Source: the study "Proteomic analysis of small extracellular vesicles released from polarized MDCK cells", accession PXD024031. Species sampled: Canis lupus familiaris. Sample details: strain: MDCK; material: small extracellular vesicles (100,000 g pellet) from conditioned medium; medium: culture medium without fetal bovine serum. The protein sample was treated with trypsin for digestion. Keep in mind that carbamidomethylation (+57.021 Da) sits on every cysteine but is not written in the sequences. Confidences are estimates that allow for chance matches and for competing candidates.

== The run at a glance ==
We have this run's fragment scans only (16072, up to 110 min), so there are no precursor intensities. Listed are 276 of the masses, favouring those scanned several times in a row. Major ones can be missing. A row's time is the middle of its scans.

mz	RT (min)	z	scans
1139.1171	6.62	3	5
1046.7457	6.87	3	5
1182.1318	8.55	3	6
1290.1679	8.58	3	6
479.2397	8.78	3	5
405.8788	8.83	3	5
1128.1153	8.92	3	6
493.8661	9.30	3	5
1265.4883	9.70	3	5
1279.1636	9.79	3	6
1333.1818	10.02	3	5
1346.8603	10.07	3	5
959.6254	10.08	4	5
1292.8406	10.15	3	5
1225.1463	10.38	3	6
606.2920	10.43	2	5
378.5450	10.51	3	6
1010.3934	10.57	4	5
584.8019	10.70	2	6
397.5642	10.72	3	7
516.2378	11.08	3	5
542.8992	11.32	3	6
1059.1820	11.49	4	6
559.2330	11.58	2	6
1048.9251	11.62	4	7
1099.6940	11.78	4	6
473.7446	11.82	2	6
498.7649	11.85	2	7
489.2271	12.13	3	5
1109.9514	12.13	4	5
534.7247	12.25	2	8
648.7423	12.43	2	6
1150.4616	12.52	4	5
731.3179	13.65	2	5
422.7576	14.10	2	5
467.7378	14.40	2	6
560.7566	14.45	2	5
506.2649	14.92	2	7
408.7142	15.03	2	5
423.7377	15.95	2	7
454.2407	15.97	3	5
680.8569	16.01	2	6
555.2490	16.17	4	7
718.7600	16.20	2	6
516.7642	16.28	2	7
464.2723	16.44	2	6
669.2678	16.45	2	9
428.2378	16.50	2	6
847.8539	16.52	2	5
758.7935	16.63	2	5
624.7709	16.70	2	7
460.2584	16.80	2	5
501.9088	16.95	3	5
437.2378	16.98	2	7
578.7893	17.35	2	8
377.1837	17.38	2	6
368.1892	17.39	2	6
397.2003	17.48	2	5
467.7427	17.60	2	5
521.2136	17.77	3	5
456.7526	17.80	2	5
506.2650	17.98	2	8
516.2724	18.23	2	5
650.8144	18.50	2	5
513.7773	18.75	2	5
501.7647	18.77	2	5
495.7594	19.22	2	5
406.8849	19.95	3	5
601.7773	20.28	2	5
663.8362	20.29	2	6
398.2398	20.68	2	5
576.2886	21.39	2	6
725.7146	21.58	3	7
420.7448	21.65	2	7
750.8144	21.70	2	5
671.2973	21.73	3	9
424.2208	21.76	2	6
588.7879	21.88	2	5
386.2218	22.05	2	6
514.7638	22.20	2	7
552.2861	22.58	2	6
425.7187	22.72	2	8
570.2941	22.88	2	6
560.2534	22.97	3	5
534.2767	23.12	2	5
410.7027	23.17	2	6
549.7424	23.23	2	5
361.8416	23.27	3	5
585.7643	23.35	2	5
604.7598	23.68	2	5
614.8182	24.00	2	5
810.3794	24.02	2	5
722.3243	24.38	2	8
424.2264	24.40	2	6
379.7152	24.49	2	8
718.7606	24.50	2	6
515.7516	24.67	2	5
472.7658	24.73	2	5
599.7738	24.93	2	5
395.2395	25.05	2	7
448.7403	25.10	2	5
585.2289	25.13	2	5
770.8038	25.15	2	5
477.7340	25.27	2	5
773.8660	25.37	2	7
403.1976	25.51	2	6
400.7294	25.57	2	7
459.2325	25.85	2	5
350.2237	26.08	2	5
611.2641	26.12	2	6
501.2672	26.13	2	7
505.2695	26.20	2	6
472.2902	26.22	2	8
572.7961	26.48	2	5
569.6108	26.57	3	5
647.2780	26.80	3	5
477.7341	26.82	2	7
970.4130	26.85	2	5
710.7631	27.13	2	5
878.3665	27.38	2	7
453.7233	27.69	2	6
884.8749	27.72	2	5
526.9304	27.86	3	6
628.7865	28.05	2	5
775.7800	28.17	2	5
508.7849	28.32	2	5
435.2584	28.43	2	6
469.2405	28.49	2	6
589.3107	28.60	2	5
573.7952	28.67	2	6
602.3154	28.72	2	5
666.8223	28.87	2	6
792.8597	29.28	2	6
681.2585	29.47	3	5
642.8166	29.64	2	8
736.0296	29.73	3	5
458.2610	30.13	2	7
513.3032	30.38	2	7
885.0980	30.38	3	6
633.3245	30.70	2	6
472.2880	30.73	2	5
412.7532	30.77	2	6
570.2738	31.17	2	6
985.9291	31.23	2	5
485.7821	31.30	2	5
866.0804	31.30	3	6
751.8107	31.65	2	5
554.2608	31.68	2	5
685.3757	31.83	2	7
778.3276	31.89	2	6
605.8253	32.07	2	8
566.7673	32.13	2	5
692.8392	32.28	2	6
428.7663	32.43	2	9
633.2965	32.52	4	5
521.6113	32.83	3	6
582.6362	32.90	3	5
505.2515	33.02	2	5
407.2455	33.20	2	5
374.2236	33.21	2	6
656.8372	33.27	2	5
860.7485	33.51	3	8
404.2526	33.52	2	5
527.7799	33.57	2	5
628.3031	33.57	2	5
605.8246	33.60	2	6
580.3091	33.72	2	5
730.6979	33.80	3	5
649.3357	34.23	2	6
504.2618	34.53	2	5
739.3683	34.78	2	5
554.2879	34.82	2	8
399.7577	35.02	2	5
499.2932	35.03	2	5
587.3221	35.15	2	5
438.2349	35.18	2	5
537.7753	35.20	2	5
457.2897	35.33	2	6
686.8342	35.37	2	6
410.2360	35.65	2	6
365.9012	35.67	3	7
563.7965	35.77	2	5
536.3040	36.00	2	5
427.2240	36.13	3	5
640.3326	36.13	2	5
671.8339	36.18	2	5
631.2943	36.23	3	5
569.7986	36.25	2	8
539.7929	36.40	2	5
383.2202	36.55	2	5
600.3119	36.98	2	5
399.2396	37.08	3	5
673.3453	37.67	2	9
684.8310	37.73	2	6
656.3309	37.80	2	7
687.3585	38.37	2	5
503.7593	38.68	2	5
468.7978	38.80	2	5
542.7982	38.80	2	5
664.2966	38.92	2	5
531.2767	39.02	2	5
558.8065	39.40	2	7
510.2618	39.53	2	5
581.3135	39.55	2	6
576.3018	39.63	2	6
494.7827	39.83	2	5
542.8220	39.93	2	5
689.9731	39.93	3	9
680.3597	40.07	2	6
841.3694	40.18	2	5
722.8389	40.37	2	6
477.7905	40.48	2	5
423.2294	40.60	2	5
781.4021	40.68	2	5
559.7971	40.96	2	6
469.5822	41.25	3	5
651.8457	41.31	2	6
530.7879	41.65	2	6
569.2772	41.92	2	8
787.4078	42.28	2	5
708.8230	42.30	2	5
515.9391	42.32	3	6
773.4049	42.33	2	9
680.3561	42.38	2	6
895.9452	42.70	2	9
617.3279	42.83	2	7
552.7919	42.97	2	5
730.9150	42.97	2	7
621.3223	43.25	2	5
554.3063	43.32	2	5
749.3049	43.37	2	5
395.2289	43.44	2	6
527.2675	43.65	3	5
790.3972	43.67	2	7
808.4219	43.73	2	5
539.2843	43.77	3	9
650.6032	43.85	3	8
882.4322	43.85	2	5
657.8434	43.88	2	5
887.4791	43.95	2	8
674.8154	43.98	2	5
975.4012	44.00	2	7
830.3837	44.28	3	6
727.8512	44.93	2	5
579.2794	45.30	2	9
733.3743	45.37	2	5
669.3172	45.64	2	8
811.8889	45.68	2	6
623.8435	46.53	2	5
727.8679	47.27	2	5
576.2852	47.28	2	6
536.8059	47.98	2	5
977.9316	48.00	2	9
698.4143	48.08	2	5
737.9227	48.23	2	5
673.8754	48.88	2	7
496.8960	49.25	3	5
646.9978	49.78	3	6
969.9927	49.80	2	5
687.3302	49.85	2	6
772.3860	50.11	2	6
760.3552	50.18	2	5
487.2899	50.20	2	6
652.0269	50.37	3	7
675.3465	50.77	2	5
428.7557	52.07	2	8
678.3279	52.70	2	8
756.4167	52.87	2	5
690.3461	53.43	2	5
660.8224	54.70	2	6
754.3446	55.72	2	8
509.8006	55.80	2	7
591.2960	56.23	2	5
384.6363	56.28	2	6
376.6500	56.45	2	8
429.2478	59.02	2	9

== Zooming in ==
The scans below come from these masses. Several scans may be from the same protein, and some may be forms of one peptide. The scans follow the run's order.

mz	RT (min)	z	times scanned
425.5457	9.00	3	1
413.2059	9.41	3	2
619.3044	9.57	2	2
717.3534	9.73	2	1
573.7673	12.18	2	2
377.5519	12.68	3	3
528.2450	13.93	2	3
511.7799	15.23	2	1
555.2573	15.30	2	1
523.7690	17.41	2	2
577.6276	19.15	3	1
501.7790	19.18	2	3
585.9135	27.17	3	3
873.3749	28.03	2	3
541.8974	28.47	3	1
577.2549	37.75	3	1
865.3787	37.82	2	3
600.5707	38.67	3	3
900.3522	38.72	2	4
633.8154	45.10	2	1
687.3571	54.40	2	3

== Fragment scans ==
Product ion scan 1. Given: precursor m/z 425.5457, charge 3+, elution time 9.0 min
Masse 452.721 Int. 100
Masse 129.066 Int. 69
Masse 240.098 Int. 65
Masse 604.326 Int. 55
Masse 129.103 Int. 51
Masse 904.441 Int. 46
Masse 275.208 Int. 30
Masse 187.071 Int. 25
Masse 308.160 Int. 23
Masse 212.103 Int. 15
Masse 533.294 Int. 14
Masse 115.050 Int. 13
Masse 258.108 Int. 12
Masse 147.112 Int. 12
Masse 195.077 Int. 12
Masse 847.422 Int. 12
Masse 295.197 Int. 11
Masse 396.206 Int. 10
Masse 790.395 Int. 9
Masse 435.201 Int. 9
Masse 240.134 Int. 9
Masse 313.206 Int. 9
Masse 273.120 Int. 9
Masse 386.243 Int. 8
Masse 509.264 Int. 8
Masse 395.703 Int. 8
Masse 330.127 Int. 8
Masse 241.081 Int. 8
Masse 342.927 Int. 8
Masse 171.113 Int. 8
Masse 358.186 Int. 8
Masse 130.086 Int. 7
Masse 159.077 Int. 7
What each peak is:
- 115.050: int. GG
- 129.103: y1-18
- 130.086: y1-17
- 147.112: y1
- 159.077: int. GE-28
- 171.113: int. IG
- 187.071: int. GE
- 240.098: b2-18
- 241.081: b2-17
- 258.108: b2
- 275.208: y2
- 358.186: y6-18^2
- 386.243: y3-18
- 395.703: y7^2
- 452.721: y9^2
- 509.264: y10^2
- 533.294: y4
- 604.326: y5
- 790.395: y7
- 847.422: y8
- 904.441: y9
Hits:
#1 EQIGGGEAEEKK (99%)

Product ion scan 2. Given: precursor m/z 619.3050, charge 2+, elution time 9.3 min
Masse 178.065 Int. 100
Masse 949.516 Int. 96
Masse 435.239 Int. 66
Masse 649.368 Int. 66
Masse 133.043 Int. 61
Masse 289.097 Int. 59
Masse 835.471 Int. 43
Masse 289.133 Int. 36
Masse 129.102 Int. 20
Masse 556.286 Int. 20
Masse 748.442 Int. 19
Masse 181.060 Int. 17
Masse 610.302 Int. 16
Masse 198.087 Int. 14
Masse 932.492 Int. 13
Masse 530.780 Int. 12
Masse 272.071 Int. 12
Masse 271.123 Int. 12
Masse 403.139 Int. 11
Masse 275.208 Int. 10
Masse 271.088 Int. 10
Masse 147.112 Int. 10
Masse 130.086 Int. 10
What each peak is:
- 129.102: y1-18
- 130.086: y1-17
- 133.043: a1
- 147.112: y1
- 271.088: b2-18
- 272.071: b2-17
- 275.208: y2
- 289.097: b2
- 289.133: int. CK
- 403.139: b3
- 435.239: y3
- 530.780: y9-17^2
- 610.302: precursor-18^2
- 649.368: y5
- 748.442: y6
- 835.471: y7
- 932.492: y8-17
- 949.516: y8
Hits:
#1 CQNSVTICKK (99%)

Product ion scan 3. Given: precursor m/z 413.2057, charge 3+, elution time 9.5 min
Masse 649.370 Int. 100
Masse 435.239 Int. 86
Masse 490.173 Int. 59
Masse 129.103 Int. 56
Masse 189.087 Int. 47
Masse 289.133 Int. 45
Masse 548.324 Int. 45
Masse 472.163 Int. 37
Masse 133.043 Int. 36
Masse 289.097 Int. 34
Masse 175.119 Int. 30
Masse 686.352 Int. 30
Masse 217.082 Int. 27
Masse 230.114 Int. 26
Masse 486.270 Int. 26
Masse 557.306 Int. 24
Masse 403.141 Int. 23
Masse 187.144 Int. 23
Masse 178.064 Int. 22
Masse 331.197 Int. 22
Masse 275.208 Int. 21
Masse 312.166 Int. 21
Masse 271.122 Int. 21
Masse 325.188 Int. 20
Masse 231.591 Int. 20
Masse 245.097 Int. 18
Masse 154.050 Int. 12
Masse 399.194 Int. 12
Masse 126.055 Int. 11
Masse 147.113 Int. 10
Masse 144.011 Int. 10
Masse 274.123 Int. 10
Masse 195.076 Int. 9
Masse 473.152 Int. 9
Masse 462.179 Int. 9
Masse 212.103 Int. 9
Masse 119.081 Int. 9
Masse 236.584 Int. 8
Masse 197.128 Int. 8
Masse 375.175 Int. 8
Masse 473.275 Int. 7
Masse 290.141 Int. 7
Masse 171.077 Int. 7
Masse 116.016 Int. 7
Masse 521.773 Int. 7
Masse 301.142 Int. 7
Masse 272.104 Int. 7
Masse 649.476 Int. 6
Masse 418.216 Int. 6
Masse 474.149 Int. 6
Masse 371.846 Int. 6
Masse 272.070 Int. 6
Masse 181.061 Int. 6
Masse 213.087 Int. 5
Same neutral mass as scan 2, at another charge and at about the same time. Shared peaks include that scan's b2, b3, y1, y2, y3 and y5.
What each peak is:
- 129.103: y1-18
- 133.043: a1
- 147.113: y1
- 272.070: b2-17
- 274.123: int. IC
- 275.208: y2
- 289.097: b2
- 289.133: int. CK
- 325.188: y5^2
- 403.141: b3
- 418.216: y3-17
- 435.239: y3
- 462.179: a4
- 472.163: b4-18
- 490.173: b4
- 548.324: y4
- 649.370: y5
Hits:
#1 CQNSVTICKK (99%)

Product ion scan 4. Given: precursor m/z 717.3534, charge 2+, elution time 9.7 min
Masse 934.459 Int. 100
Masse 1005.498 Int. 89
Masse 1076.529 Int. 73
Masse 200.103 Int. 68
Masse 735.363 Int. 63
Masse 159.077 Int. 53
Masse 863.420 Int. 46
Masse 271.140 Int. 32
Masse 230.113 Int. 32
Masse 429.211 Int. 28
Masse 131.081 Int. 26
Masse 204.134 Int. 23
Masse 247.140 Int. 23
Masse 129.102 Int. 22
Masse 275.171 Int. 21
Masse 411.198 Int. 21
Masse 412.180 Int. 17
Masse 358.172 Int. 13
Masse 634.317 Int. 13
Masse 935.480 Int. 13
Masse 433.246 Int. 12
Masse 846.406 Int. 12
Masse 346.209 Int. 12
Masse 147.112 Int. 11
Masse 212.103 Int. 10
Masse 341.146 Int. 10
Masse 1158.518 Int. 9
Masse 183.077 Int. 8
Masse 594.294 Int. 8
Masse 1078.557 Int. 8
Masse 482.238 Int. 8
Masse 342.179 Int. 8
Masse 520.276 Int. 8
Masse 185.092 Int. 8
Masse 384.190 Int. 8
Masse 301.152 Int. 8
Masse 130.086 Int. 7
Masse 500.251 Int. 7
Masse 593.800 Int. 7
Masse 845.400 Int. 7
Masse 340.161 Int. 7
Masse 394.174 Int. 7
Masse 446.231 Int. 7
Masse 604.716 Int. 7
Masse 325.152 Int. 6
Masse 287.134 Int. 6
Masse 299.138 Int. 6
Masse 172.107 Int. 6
What each peak is:
- 129.102: y1-18
- 130.086: y1-17
- 131.081: a2
- 147.112: y1
- 159.077: b2
- 172.107: int. AQ-28
- 200.103: int. AQ
- 204.134: y2
- 212.103: b3-18
- 230.113: b3
- 271.140: int. AAQ
- 275.171: y3
- 287.134: int. SAAG
- 301.152: int. AQT
- 340.161: b4-18
- 341.146: b4-17
- 342.179: int. AAQA
- 346.209: y4
- 358.172: b4
- 411.198: b5-18
- 412.180: b5-17
- 429.211: b5
- 433.246: y5
- 482.238: b6-18
- 500.251: b6
- 520.276: y6
- 593.800: y13-18^2
- 594.294: y13-17^2
- 634.317: y7
- 735.363: y8
- 845.400: y9-18
- 846.406: y9-17
- 863.420: y9
- 934.459: y10
- 1005.498: y11
- 1076.529: y12
Hits:
#1 SAAQAAAQTNSSAAGK (99%)

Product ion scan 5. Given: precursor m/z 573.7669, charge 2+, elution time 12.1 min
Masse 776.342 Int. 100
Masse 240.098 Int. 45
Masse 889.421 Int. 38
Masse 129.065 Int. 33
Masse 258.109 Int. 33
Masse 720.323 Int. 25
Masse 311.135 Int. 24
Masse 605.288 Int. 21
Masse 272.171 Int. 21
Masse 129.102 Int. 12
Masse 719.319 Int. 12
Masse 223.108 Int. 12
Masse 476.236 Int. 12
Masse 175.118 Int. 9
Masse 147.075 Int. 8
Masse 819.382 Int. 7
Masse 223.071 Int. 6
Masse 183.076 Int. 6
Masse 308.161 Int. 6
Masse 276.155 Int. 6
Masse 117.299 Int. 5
Relative to scan 1, this peptide measures about 128.10 Da lighter. Shared peaks include that scan's b2. Moved by the same mass: that scan's y5 to 476.236 (y4 here), y8 to 719.319 (y7 here), y9 to 776.342 (y8 here).
What each peak is:
- 129.102: y1-18
- 240.098: b2-18
- 258.109: b2
- 276.155: y2
- 476.236: y4
- 719.319: y7
- 776.342: y8
- 889.421: y9
Hits:
#1 EQIGGGEAEEK (99%)

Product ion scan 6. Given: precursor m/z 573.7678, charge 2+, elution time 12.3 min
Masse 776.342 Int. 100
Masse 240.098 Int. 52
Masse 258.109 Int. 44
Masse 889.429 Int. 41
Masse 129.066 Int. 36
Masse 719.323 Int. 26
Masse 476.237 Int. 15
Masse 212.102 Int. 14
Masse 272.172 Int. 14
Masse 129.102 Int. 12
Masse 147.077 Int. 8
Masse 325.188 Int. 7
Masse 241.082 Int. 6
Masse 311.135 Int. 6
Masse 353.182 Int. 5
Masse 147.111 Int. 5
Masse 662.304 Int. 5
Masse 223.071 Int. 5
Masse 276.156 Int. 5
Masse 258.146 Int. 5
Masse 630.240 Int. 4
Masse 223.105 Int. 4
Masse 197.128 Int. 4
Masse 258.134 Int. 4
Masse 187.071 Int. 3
The same precursor as scan 5 and at about the same time. The peaks in common include scan 5's b2, y2, y4, y7, y8 and y9.
What each peak is:
- 129.102: y1-18
- 147.111: y1
- 187.071: int. GE
- 240.098: b2-18
- 241.082: b2-17
- 258.109: b2
- 258.146: y2-18
- 276.156: y2
- 353.182: b3-18
- 476.237: y4
- 662.304: y6
- 719.323: y7
- 776.342: y8
- 889.429: y9
Hits:
#1 EQIGGGEAEEK (99%)

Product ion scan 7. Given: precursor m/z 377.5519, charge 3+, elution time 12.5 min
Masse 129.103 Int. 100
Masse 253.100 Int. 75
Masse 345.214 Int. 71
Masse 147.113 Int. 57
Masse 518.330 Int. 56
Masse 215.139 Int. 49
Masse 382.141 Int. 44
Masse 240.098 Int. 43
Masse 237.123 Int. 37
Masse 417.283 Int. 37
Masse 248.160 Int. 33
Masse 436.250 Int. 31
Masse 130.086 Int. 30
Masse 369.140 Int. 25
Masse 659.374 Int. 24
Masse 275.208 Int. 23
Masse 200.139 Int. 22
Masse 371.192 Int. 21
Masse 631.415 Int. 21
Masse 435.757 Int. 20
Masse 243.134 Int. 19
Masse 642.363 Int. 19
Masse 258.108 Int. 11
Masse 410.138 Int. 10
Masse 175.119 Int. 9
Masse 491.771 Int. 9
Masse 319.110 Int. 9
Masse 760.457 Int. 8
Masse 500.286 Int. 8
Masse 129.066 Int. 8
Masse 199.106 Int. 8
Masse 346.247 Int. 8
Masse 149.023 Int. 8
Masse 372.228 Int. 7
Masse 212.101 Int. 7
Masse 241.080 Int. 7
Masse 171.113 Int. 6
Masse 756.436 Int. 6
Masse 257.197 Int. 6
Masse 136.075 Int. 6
What each peak is:
- 129.103: y1-18
- 130.086: y1-17
- 147.113: y1
- 215.139: a2
- 243.134: b2
- 257.197: y2-18
- 275.208: y2
- 346.247: y3
- 371.192: b3
- 417.283: y4
- 435.757: y8-18^2
- 436.250: y8-17^2
- 518.330: y5
- 631.415: y6
- 760.457: y7
Hits:
#1 IEQELTAAKK (99%)

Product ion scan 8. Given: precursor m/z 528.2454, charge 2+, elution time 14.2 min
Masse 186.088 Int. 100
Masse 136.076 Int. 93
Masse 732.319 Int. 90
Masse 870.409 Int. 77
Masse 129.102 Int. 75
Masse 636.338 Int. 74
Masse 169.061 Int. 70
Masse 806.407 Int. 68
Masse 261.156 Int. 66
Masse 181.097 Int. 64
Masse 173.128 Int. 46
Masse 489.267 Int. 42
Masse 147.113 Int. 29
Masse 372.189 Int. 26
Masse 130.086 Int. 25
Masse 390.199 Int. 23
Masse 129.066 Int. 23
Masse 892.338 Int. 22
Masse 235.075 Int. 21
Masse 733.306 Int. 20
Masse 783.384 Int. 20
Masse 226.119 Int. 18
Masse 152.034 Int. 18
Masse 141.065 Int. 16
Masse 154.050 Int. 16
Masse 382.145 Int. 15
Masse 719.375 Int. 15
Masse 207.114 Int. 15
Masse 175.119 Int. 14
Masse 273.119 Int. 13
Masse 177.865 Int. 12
What each peak is:
- 129.102: y1-18
- 130.086: y1-17
- 147.113: y1
- 169.061: b2-17
- 186.088: b2
- 235.075: int. SM(ox)
- 261.156: y2
- 273.119: b3
- 372.189: y3-18
- 382.145: int. SM(ox)F
- 390.199: y3
- 489.267: y4
- 636.338: y5
- 719.375: y6-64
- 783.384: y6
- 806.407: y7-64
- 870.409: y7
- 892.338: b8-17
Hits:
#1 GQSM(ox)FVENK (99%)

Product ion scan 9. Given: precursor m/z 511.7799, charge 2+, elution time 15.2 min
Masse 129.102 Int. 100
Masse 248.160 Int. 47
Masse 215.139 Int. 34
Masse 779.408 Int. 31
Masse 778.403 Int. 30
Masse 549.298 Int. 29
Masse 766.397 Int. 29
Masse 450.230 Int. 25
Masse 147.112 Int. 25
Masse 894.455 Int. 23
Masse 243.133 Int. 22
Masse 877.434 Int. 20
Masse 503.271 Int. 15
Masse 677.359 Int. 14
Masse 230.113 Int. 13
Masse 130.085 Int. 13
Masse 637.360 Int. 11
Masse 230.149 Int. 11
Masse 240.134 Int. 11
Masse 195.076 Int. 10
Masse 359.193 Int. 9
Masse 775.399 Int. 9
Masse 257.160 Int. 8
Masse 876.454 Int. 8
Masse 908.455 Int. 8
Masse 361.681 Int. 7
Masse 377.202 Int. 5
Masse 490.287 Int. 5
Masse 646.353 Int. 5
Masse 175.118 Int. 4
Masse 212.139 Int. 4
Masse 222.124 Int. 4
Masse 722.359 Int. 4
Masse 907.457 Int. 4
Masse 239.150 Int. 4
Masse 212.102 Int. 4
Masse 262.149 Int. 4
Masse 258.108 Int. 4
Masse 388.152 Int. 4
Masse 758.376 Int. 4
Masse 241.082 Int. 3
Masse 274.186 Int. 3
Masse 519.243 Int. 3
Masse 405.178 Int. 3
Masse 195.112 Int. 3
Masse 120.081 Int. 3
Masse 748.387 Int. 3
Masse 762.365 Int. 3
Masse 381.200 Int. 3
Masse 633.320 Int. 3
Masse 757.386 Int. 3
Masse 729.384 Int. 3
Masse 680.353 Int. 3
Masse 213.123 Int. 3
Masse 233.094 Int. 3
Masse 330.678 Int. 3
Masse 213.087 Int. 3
What each peak is:
- 120.081: imm(F)
- 129.102: y1-18
- 130.085: y1-17
- 147.112: y1
- 230.113: int. QE-28
- 230.149: y2-18
- 239.150: b2-18
- 240.134: b2-17
- 248.160: y2
- 257.160: b2
- 258.108: int. QE
- 359.193: y3-18
- 377.202: y3
- 405.178: int. QEF
- 490.287: y4
- 503.271: precursor-17^2
- 519.243: int. EFLE
- 637.360: y5
- 646.353: b5
- 748.387: y6-18
- 757.386: b6-18
- 758.376: b6-17
- 766.397: y6
- 775.399: b6
- 877.434: y7-17
- 894.455: y7
Hits:
#1 KQEFLETK (99%)
Probable co-eluting peptide: LETQVSTSR/2 at m/z 510.77, with y1 175.118, b2 243.133, y2 262.149, y4 450.230, y5 549.298, y6 677.359, y7 778.403

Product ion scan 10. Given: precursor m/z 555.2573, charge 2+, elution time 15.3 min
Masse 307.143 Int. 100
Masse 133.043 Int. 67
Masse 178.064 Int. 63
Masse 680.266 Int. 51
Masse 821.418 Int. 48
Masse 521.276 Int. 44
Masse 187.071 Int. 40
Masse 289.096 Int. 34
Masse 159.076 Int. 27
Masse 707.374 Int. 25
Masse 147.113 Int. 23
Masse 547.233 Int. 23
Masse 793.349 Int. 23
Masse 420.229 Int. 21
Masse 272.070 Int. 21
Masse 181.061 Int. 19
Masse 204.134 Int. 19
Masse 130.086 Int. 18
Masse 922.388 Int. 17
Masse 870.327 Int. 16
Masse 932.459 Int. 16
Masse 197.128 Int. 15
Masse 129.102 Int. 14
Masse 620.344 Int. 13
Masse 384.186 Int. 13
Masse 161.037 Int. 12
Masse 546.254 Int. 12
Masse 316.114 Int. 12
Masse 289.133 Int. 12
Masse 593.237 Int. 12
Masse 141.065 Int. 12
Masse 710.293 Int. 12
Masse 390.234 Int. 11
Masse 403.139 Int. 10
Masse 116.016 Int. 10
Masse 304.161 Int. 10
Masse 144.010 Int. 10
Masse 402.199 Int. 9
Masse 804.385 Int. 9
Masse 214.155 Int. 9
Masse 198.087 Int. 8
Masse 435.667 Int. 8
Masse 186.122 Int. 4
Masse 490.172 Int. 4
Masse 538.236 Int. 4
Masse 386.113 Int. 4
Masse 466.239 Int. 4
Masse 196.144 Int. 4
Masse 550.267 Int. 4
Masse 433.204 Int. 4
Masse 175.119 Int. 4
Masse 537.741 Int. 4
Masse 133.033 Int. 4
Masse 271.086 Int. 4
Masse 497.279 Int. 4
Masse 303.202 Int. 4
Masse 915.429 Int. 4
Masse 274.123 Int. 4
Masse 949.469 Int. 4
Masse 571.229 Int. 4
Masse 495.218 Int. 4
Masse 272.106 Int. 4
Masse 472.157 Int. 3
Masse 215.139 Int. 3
Against scan 3, the neutral mass is about 128.10 Da lighter. Shared peaks include that scan's b2, b3, b4 and y1. Moved by the same mass: that scan's y3 to 307.143 (y2 here), y4 to 420.229 (y3 here), y5 to 521.276 (y4 here).
What each peak is:
- 129.102: y1-18
- 130.086: y1-17
- 133.043: a1
- 147.113: y1
- 197.128: int. TI-18
- 215.139: int. TI
- 271.086: b2-18
- 272.070: b2-17
- 274.123: int. IC
- 289.096: b2
- 289.133: y2-18
- 307.143: y2
- 386.113: b3-17
- 402.199: int. NSVT
- 403.139: b3
- 420.229: y3
- 466.239: y8-18^2
- 472.157: b4-18
- 490.172: b4
- 521.276: y4
- 546.254: precursor-18^2
- 571.229: b5-18
- 620.344: y5
- 707.374: y6
- 804.385: y7-17
- 821.418: y7
- 932.459: y8-17
- 949.469: y8
Hits:
#1 CQNSVTICK (99%)
Probable co-eluting peptide: QLCCCSVGK/2 at m/z 556.24, with y2 204.134, y3 303.202, y4 390.234, y5 550.267, y6 710.293, y7 870.327

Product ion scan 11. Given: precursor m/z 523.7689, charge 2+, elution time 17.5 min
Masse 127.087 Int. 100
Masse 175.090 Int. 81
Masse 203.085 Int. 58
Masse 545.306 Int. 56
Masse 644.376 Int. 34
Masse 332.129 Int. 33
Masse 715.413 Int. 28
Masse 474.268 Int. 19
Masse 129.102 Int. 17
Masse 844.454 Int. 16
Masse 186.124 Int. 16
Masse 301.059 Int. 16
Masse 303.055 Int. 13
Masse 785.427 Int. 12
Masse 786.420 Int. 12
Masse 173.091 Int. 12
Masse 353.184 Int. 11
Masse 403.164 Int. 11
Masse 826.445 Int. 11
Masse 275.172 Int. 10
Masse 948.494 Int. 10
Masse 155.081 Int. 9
What each peak is:
- 175.090: a2
- 203.085: b2
- 332.129: b3
- 403.164: b4
- 644.376: y6
- 715.413: y7
- 826.445: y8-18
- 844.454: y8
Hits:
#1 MAEAALDAVR (90%)

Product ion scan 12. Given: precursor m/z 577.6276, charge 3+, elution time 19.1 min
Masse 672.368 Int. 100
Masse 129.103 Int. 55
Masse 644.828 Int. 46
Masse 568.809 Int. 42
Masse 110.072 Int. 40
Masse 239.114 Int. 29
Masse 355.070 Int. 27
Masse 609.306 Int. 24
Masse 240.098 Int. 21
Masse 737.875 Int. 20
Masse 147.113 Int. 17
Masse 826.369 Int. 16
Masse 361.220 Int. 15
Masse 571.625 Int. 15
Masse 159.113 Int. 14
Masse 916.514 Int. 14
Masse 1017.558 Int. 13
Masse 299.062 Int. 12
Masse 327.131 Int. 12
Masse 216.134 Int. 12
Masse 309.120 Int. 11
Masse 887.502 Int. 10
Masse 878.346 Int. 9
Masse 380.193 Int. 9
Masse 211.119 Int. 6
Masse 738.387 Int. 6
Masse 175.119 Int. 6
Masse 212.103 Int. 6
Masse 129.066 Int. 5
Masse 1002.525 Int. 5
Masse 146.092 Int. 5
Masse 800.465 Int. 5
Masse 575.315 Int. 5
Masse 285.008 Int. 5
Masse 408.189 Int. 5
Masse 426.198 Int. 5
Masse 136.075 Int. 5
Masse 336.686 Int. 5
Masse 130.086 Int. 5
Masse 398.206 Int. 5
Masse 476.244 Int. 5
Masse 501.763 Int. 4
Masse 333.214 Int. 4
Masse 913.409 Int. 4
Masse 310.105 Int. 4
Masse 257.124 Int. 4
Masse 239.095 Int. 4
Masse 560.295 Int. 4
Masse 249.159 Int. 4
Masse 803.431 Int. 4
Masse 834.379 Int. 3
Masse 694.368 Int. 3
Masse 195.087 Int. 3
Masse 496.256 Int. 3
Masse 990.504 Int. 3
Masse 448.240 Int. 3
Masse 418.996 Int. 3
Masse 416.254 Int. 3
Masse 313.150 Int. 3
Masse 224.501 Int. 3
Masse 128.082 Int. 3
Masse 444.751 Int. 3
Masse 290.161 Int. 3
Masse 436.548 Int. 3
What each peak is:
- 129.066: int. AG
- 175.119: y1
- 216.134: int. SK
- 239.114: b2-18
- 240.098: b2-17
- 257.124: b2
- 327.131: b3-17
- 336.686: y6^2
- 361.220: y3
- 426.198: b4-17
- 476.244: y4
- 496.256: b5-18
- 501.763: y9^2
- 571.625: precursor-18^3
- 575.315: y5
- 609.306: y12^2
- 644.828: y13^2
- 672.368: y6
- 694.368: y14^2
- 737.875: y15^2
- 800.465: y7
- 826.369: b9-18
- 887.502: y8
- 913.409: b10-18
- 1002.525: y9
Hits:
#1 QQSVAGSADSKPVDVSR (99%)
Probable co-eluting peptide: HTLNQIDSVK/2 at m/z 577.81, with y1 147.113, y3 333.214, y4 448.240, y7 803.431, y8 916.514, y9 1017.558

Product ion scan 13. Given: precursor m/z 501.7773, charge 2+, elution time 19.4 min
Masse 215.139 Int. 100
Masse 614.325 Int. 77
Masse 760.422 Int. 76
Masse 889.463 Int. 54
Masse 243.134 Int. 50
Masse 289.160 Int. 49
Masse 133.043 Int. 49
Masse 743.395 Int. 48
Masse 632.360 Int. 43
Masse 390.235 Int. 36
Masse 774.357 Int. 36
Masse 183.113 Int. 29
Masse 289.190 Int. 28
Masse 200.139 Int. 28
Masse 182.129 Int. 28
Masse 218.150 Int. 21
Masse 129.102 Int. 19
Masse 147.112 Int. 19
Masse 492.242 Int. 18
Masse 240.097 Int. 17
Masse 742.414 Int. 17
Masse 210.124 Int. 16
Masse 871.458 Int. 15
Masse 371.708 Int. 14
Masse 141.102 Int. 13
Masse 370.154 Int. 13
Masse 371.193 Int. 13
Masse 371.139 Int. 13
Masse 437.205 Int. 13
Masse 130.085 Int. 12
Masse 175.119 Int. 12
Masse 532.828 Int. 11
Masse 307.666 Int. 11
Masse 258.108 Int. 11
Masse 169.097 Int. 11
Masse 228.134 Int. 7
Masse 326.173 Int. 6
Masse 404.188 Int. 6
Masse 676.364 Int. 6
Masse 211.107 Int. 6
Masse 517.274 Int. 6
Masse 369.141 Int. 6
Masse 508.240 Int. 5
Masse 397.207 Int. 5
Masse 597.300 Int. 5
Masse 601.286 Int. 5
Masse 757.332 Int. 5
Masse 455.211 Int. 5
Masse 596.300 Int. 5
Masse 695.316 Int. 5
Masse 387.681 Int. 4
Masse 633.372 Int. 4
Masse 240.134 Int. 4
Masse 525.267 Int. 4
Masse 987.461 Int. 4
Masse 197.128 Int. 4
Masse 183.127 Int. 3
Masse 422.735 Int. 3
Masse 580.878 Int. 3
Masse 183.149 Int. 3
Compared with scan 7, the neutral mass is about 128.09 Da lighter. Shared peaks include that scan's b2, b3 and y1. Shifted by that mass: that scan's y3 to 218.150 (y2 here), y4 to 289.190 (y3 here), y5 to 390.235 (y4 here), y7 to 632.360 (y6 here).
What each peak is:
- 129.102: y1-18
- 130.085: y1-17
- 147.112: y1
- 200.139: y2-18
- 215.139: a2
- 218.150: y2
- 240.097: int. EQ-18
- 243.134: b2
- 258.108: int. EQ
- 289.190: y3
- 371.193: b3
- 371.708: y7-18^2
- 390.235: y4
- 632.360: y6
- 742.414: y7-18
- 743.395: y7-17
- 760.422: y7
- 871.458: y8-18
- 889.463: y8
Hits:
#1 IEQELTAAK (99%)
Probable co-eluting peptide: QVCPLDNR/2 at m/z 501.25, with y1 175.119, b2 228.134, y2 289.160, y3 404.188, y4 517.274, y5 614.325, y6 774.357

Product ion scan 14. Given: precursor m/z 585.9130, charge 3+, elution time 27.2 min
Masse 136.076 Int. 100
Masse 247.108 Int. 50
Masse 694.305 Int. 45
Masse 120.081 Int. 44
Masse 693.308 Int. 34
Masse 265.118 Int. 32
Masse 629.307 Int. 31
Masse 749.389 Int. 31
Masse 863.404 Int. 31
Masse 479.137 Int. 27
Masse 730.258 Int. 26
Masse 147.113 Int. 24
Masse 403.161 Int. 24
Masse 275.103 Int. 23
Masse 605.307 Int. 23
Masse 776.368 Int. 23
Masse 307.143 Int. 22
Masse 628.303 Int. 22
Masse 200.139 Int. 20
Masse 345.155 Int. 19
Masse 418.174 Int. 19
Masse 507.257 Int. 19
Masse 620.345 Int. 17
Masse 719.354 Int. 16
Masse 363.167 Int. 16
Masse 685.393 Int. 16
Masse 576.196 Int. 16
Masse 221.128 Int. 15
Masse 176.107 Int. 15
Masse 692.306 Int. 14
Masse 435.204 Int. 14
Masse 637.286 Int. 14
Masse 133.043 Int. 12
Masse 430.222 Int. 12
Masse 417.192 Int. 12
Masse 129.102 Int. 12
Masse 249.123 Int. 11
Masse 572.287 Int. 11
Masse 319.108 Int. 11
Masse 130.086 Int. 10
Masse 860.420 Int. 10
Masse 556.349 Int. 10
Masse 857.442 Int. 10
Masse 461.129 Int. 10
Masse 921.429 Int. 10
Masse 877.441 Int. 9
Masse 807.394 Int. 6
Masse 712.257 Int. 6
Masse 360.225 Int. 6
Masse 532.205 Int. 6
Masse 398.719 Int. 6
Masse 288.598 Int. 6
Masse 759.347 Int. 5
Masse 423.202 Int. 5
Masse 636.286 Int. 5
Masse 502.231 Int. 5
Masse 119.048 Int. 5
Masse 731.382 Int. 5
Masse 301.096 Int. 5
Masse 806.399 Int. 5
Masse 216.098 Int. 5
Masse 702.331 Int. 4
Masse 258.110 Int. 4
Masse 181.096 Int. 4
What each peak is:
- 129.102: y1-18
- 130.086: y1-17
- 133.043: a1
- 136.076: imm(Y)
- 147.113: y1
- 301.096: b3-18
- 307.143: y2
- 319.108: b3
- 417.192: y3-18
- 418.174: y3-17
- 423.202: y8-18^2
- 435.204: y3
- 461.129: b4-18
- 479.137: b4
- 502.231: int. PPGYS
- 576.196: b5
- 605.307: y5
- 702.331: y6-17
- 712.257: b7-18
- 719.354: y6
- 730.258: b7
- 759.347: y7-17
- 776.368: y7
- 863.404: y8
Hits:
#1 CGTCPPGYSGNGIQCK (99%)
Probable co-eluting peptide: EYQELM(ox)NVK/2 at m/z 585.28, with y3 360.225, y4 507.257, y5 620.345, y6 749.389, y7 877.441

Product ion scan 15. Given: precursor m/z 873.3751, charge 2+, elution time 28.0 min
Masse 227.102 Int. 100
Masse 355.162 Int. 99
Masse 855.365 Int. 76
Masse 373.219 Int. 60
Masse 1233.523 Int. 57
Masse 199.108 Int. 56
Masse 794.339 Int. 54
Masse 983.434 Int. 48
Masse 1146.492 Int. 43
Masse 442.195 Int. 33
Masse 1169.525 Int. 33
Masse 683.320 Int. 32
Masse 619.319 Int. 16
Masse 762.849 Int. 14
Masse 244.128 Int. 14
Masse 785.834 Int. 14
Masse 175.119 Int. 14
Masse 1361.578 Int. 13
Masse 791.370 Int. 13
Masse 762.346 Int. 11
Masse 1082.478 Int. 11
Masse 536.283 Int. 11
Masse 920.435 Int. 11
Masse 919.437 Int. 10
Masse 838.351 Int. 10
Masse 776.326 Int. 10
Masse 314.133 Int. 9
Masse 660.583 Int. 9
What each peak is:
- 175.119: y1
- 199.108: int. PT
- 227.102: int. PE
- 314.133: int. SPE
- 355.162: int. PEQ
- 373.219: y3
- 442.195: int. SPEQ
- 536.283: y4
- 619.319: y5-64
- 683.320: y5
- 762.346: y13-64^2
- 762.849: y13-64^2 iso1
- 785.834: y13-17^2
- 791.370: y7-64
- 794.339: y13^2
- 855.365: y7
- 983.434: y8
- 1146.492: y9
- 1169.525: y10-64
- 1233.523: y10
- 1361.578: y11
Hits:
#1 ASPEQSYQGDM(ox)YPTR (99%)

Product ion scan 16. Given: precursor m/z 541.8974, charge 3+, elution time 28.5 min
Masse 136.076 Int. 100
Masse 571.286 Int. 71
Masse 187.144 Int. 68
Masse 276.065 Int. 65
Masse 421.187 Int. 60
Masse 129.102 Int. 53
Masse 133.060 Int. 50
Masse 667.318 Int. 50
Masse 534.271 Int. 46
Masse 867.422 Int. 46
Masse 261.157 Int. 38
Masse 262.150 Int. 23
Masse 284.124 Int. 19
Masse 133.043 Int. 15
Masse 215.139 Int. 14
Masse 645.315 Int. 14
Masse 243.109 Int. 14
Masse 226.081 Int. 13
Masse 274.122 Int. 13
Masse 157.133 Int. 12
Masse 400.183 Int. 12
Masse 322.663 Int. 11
What each peak is:
- 129.102: y1-18
- 133.043: imm(C(cam))
- 261.157: y2
- 276.065: b2
- 421.187: y3
- 534.271: y4
- 645.315: y5-17
Hits:
#1 DCVGDATENQICNK (90%)

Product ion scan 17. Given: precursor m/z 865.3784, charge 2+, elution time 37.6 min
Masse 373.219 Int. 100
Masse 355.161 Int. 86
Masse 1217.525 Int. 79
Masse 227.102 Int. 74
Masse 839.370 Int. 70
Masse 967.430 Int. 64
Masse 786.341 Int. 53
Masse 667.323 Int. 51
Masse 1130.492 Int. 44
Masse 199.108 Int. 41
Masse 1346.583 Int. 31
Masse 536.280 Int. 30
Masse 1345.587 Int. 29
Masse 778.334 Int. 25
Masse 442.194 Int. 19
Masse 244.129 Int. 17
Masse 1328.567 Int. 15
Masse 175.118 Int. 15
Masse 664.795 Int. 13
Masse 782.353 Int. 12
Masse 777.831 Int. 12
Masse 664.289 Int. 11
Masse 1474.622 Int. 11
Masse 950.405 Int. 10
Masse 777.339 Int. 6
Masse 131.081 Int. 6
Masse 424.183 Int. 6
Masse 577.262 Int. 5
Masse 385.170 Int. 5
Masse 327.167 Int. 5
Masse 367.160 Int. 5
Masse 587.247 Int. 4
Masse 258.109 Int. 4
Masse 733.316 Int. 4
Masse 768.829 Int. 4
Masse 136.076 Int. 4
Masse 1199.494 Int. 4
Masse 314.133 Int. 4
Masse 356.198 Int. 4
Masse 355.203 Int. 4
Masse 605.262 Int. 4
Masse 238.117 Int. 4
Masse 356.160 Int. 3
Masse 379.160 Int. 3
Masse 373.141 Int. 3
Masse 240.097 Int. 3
Relative to scan 15, the neutral mass is about 15.99 Da lighter. Shared peaks include that scan's y1, y3 and y4. Moved by the same mass: that scan's y5 to 667.323, y7 to 839.370, y8 to 967.430, y9 to 1130.492, y10 to 1217.525.
What each peak is:
- 131.081: a2
- 136.076: imm(Y)
- 175.118: y1
- 199.108: int. PT
- 227.102: int. PE
- 238.117: b3-18
- 240.097: int. EQ-18
- 258.109: int. EQ
- 314.133: int. SPE
- 355.161: int. PEQ
- 355.203: y3-18
- 367.160: b4-18
- 373.219: y3
- 379.160: int. QSY
- 385.170: b4
- 442.194: int. SPEQ
- 536.280: y4
- 664.289: y11-18^2
- 664.795: y11-18^2 iso1
- 667.323: y5
- 733.316: int. PEQSYQ
- 777.339: y13-18^2
- 777.831: y13-17^2
- 782.353: y6
- 786.341: y13^2
- 839.370: y7
- 950.405: y8-17
- 967.430: y8
- 1130.492: y9
- 1217.525: y10
- 1328.567: y11-17
- 1345.587: y11
- 1346.583: y11 iso1
- 1474.622: y12
Hits:
#1 ASPEQSYQGDMYPTR (99%)

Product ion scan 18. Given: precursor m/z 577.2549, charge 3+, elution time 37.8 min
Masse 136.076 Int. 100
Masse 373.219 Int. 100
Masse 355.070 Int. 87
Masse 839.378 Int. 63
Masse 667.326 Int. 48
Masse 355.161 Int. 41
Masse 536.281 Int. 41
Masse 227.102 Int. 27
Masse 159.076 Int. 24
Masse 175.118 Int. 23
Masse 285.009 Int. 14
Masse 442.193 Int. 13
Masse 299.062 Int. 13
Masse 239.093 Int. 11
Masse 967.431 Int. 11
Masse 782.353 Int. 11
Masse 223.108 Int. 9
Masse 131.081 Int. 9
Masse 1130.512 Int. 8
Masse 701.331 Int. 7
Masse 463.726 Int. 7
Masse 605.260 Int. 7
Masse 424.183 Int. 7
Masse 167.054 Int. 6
Same neutral mass as scan 17, at another charge and at about the same time. Shared peaks include that scan's y1, y3, y4, y5, y6, y7, y8 and y9.
What each peak is:
- 131.081: a2
- 136.076: imm(Y)
- 159.076: b2
- 175.118: y1
- 227.102: int. PE
- 355.161: int. PEQ
- 373.219: y3
- 442.193: int. SPEQ
- 536.281: y4
- 605.260: int. PEQSY
- 667.326: y5
- 782.353: y6
- 839.378: y7
- 967.431: y8
- 1130.512: y9
Hits:
#1 ASPEQSYQGDMYPTR (99%)

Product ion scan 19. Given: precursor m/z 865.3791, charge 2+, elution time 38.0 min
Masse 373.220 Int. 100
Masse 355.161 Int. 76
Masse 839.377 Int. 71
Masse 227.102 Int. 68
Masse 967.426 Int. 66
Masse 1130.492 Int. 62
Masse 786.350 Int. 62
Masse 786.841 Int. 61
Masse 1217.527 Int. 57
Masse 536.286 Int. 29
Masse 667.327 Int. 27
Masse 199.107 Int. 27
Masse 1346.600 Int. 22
The same neutral mass as scan 18, in a different charge state and at about the same time. The peaks in common include scan 18's y3, y4, y5, y7, y8 and y9.
What each peak is:
- 199.107: int. PT
- 227.102: int. PE
- 355.161: int. PEQ
- 373.220: y3
- 536.286: y4
- 667.327: y5
- 786.350: y13^2
- 839.377: y7
- 967.426: y8
- 1130.492: y9
- 1217.527: y10
Hits:
#1 ASPEQSYQGDMYPTR (99%)

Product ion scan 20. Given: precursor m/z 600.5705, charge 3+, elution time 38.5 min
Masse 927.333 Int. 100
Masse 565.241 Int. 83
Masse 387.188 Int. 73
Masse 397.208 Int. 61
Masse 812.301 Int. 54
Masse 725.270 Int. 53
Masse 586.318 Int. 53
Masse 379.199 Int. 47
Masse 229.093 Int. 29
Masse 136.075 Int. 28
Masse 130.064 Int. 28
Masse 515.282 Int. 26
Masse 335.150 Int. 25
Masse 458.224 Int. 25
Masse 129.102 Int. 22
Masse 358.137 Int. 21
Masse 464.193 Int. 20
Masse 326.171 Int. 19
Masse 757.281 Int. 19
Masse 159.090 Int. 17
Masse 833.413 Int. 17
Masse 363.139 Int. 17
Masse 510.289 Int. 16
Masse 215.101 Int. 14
What each peak is:
- 159.090: imm(W)
- 215.101: int. VD
- 229.093: b2
- 335.150: y2
- 358.137: b3
- 363.139: y5^2
- 464.193: y3
- 565.241: y4
- 725.270: y5
- 757.281: b6-17
- 812.301: y6
- 927.333: y7
Hits:
#1 NNEEWTVDSCTECR (99%)

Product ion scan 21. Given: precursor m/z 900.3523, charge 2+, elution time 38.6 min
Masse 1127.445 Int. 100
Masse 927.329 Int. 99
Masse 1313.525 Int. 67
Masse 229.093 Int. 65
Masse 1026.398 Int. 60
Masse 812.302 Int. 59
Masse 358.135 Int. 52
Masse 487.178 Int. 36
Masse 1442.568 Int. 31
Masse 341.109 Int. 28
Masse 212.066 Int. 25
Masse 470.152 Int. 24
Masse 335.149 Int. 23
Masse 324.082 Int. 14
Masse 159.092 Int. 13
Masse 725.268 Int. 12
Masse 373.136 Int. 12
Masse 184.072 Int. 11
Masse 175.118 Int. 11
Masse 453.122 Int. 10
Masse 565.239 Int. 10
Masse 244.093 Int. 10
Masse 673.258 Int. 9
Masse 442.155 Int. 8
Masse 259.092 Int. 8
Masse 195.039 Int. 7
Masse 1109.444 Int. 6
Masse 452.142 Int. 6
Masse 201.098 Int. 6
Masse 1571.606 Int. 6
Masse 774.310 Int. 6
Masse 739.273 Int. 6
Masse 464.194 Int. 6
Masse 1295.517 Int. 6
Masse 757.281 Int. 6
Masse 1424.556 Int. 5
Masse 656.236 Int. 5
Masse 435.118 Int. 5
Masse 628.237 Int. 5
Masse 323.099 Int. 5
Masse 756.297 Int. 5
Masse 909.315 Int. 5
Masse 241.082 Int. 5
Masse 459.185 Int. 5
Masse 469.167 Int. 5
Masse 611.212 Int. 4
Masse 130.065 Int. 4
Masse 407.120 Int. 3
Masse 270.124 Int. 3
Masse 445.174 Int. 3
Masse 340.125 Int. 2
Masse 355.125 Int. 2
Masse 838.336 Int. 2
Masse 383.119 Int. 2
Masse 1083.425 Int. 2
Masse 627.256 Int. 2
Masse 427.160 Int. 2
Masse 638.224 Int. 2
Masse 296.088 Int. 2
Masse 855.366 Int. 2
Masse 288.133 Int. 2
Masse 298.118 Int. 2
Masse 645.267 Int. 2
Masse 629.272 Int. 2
The same neutral mass as scan 20, at another charge and at about the same time. Shared peaks include scan 20's b2, b3, y2, y3, y4, y5, y6 and y7.
What each peak is:
- 159.092: imm(W)
- 175.118: y1
- 201.098: a2
- 212.066: b2-17
- 229.093: b2
- 241.082: int. EE-18
- 244.093: int. NE
- 259.092: int. EE
- 270.124: int. WT-18
- 288.133: int. WT
- 335.149: y2
- 340.125: b3-18
- 341.109: b3-17
- 355.125: int. NEE-18
- 358.135: b3
- 373.136: int. NEE
- 427.160: int. EEW-18
- 445.174: int. EEW
- 459.185: a4
- 464.194: y3
- 469.167: b4-18
- 470.152: b4-17
- 487.178: b4
- 565.239: y4
- 645.267: a5
- 656.236: b5-17
- 673.258: b5
- 725.268: y5
- 756.297: b6-18
- 757.281: b6-17
- 774.310: b6
- 812.302: y6
- 855.366: b7-18
- 909.315: y7-18
- 927.329: y7
- 1026.398: y8
- 1109.444: y9-18
- 1127.445: y9
- 1295.517: y10-18
- 1313.525: y10
- 1424.556: y11-18
- 1442.568: y11
- 1571.606: y12
Hits:
#1 NNEEWTVDSCTECR (99%)

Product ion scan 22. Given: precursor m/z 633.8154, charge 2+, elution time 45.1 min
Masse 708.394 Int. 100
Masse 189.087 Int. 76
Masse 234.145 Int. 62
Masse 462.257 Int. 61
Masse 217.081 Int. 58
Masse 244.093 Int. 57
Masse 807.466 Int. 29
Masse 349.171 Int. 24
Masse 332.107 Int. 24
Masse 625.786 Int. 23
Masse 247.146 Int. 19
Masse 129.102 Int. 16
What each peak is:
- 129.102: y1-18
- 189.087: a2
- 217.081: b2
- 234.145: y2
- 244.093: int. DQ
- 247.146: int. VF
- 332.107: b3
- 349.171: y3
- 462.257: y4
- 708.394: y6
- 807.466: y7
Hits:
#1 SEDQVFVIDSK (99%)

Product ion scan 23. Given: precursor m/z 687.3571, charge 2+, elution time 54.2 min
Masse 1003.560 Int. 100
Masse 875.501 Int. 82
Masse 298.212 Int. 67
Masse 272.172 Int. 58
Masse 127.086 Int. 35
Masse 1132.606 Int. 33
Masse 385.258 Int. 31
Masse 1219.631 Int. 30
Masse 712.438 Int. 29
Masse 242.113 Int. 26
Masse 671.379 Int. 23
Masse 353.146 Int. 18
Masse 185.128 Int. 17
What each peak is:
- 127.086: a2
- 242.113: b3
- 272.172: y2
- 353.146: b4-18
- 385.258: y3
- 712.438: y6
- 875.501: y7
- 1003.560: y9
- 1132.606: y10
- 1219.631: y11
Hits:
#1 GPSEGAYDVILPR (99%)

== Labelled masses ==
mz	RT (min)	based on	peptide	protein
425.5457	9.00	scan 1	EQIGGGEAEEKK	AIMP1
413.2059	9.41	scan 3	CQNSVTICKK	THBS1
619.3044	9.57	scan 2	CQNSVTICKK	THBS1
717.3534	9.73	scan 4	SAAQAAAQTNSSAAGK	SERBP1
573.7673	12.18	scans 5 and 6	EQIGGGEAEEK	AIMP1
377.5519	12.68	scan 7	IEQELTAAKK	CHMP4B
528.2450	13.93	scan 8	GQSM(ox)FVENK	GPRC5C
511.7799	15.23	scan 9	KQEFLETK	CHMP4B
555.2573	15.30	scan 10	CQNSVTICK	THBS1
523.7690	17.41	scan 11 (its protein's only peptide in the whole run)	MAEAALDAVR	JMJD7 (rests on one peptide)
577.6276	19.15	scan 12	QQSVAGSADSKPVDVSR	AIMP1
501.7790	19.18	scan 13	IEQELTAAK	CHMP4B
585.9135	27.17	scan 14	CGTCPPGYSGNGIQCK	THBS1
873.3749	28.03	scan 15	ASPEQSYQGDM(ox)YPTR	GPRC5C
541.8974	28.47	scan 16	DCVGDATENQICNK	THBS1
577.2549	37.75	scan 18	ASPEQSYQGDMYPTR	GPRC5C
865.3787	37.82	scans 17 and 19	ASPEQSYQGDMYPTR	GPRC5C
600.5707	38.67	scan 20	NNEEWTVDSCTECR	THBS1
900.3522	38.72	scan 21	NNEEWTVDSCTECR	THBS1
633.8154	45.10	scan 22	SEDQVFVIDSK	SEMA3C
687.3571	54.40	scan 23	GPSEGAYDVILPR	GPRC5C

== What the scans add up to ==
- Scans 1, 5, 6 and 12: 3 peptides of Aminoacyl tRNA synthetase complex interacting multifunctional protein 1 (AIMP1, A0A8C0TB88). These scans cover residues 120-131 and 147-163 of its 321 residues.
- Scans 2, 3, 10, 14, 16, 20 and 21: 5 peptides of Thrombospondin-1 (THBS1, A0A8I3PPU8). These scans cover residues 615-638, 818-831 and 860-875 of its 1458 residues.
- Scans 7, 9 and 13: 3 peptides of Charged multivesicular body protein 4B (CHMP4B, A0A8C0QE10). These scans cover residues 39-56 of its 224 residues.
- Scans 8, 15, 17, 18, 19 and 23: 3 peptides of G protein-coupled receptor class C group 5 member C (GPRC5C, A0A8C0M2Q1). These scans cover residues 351-365, 378-386 and 426-438 of its 486 residues.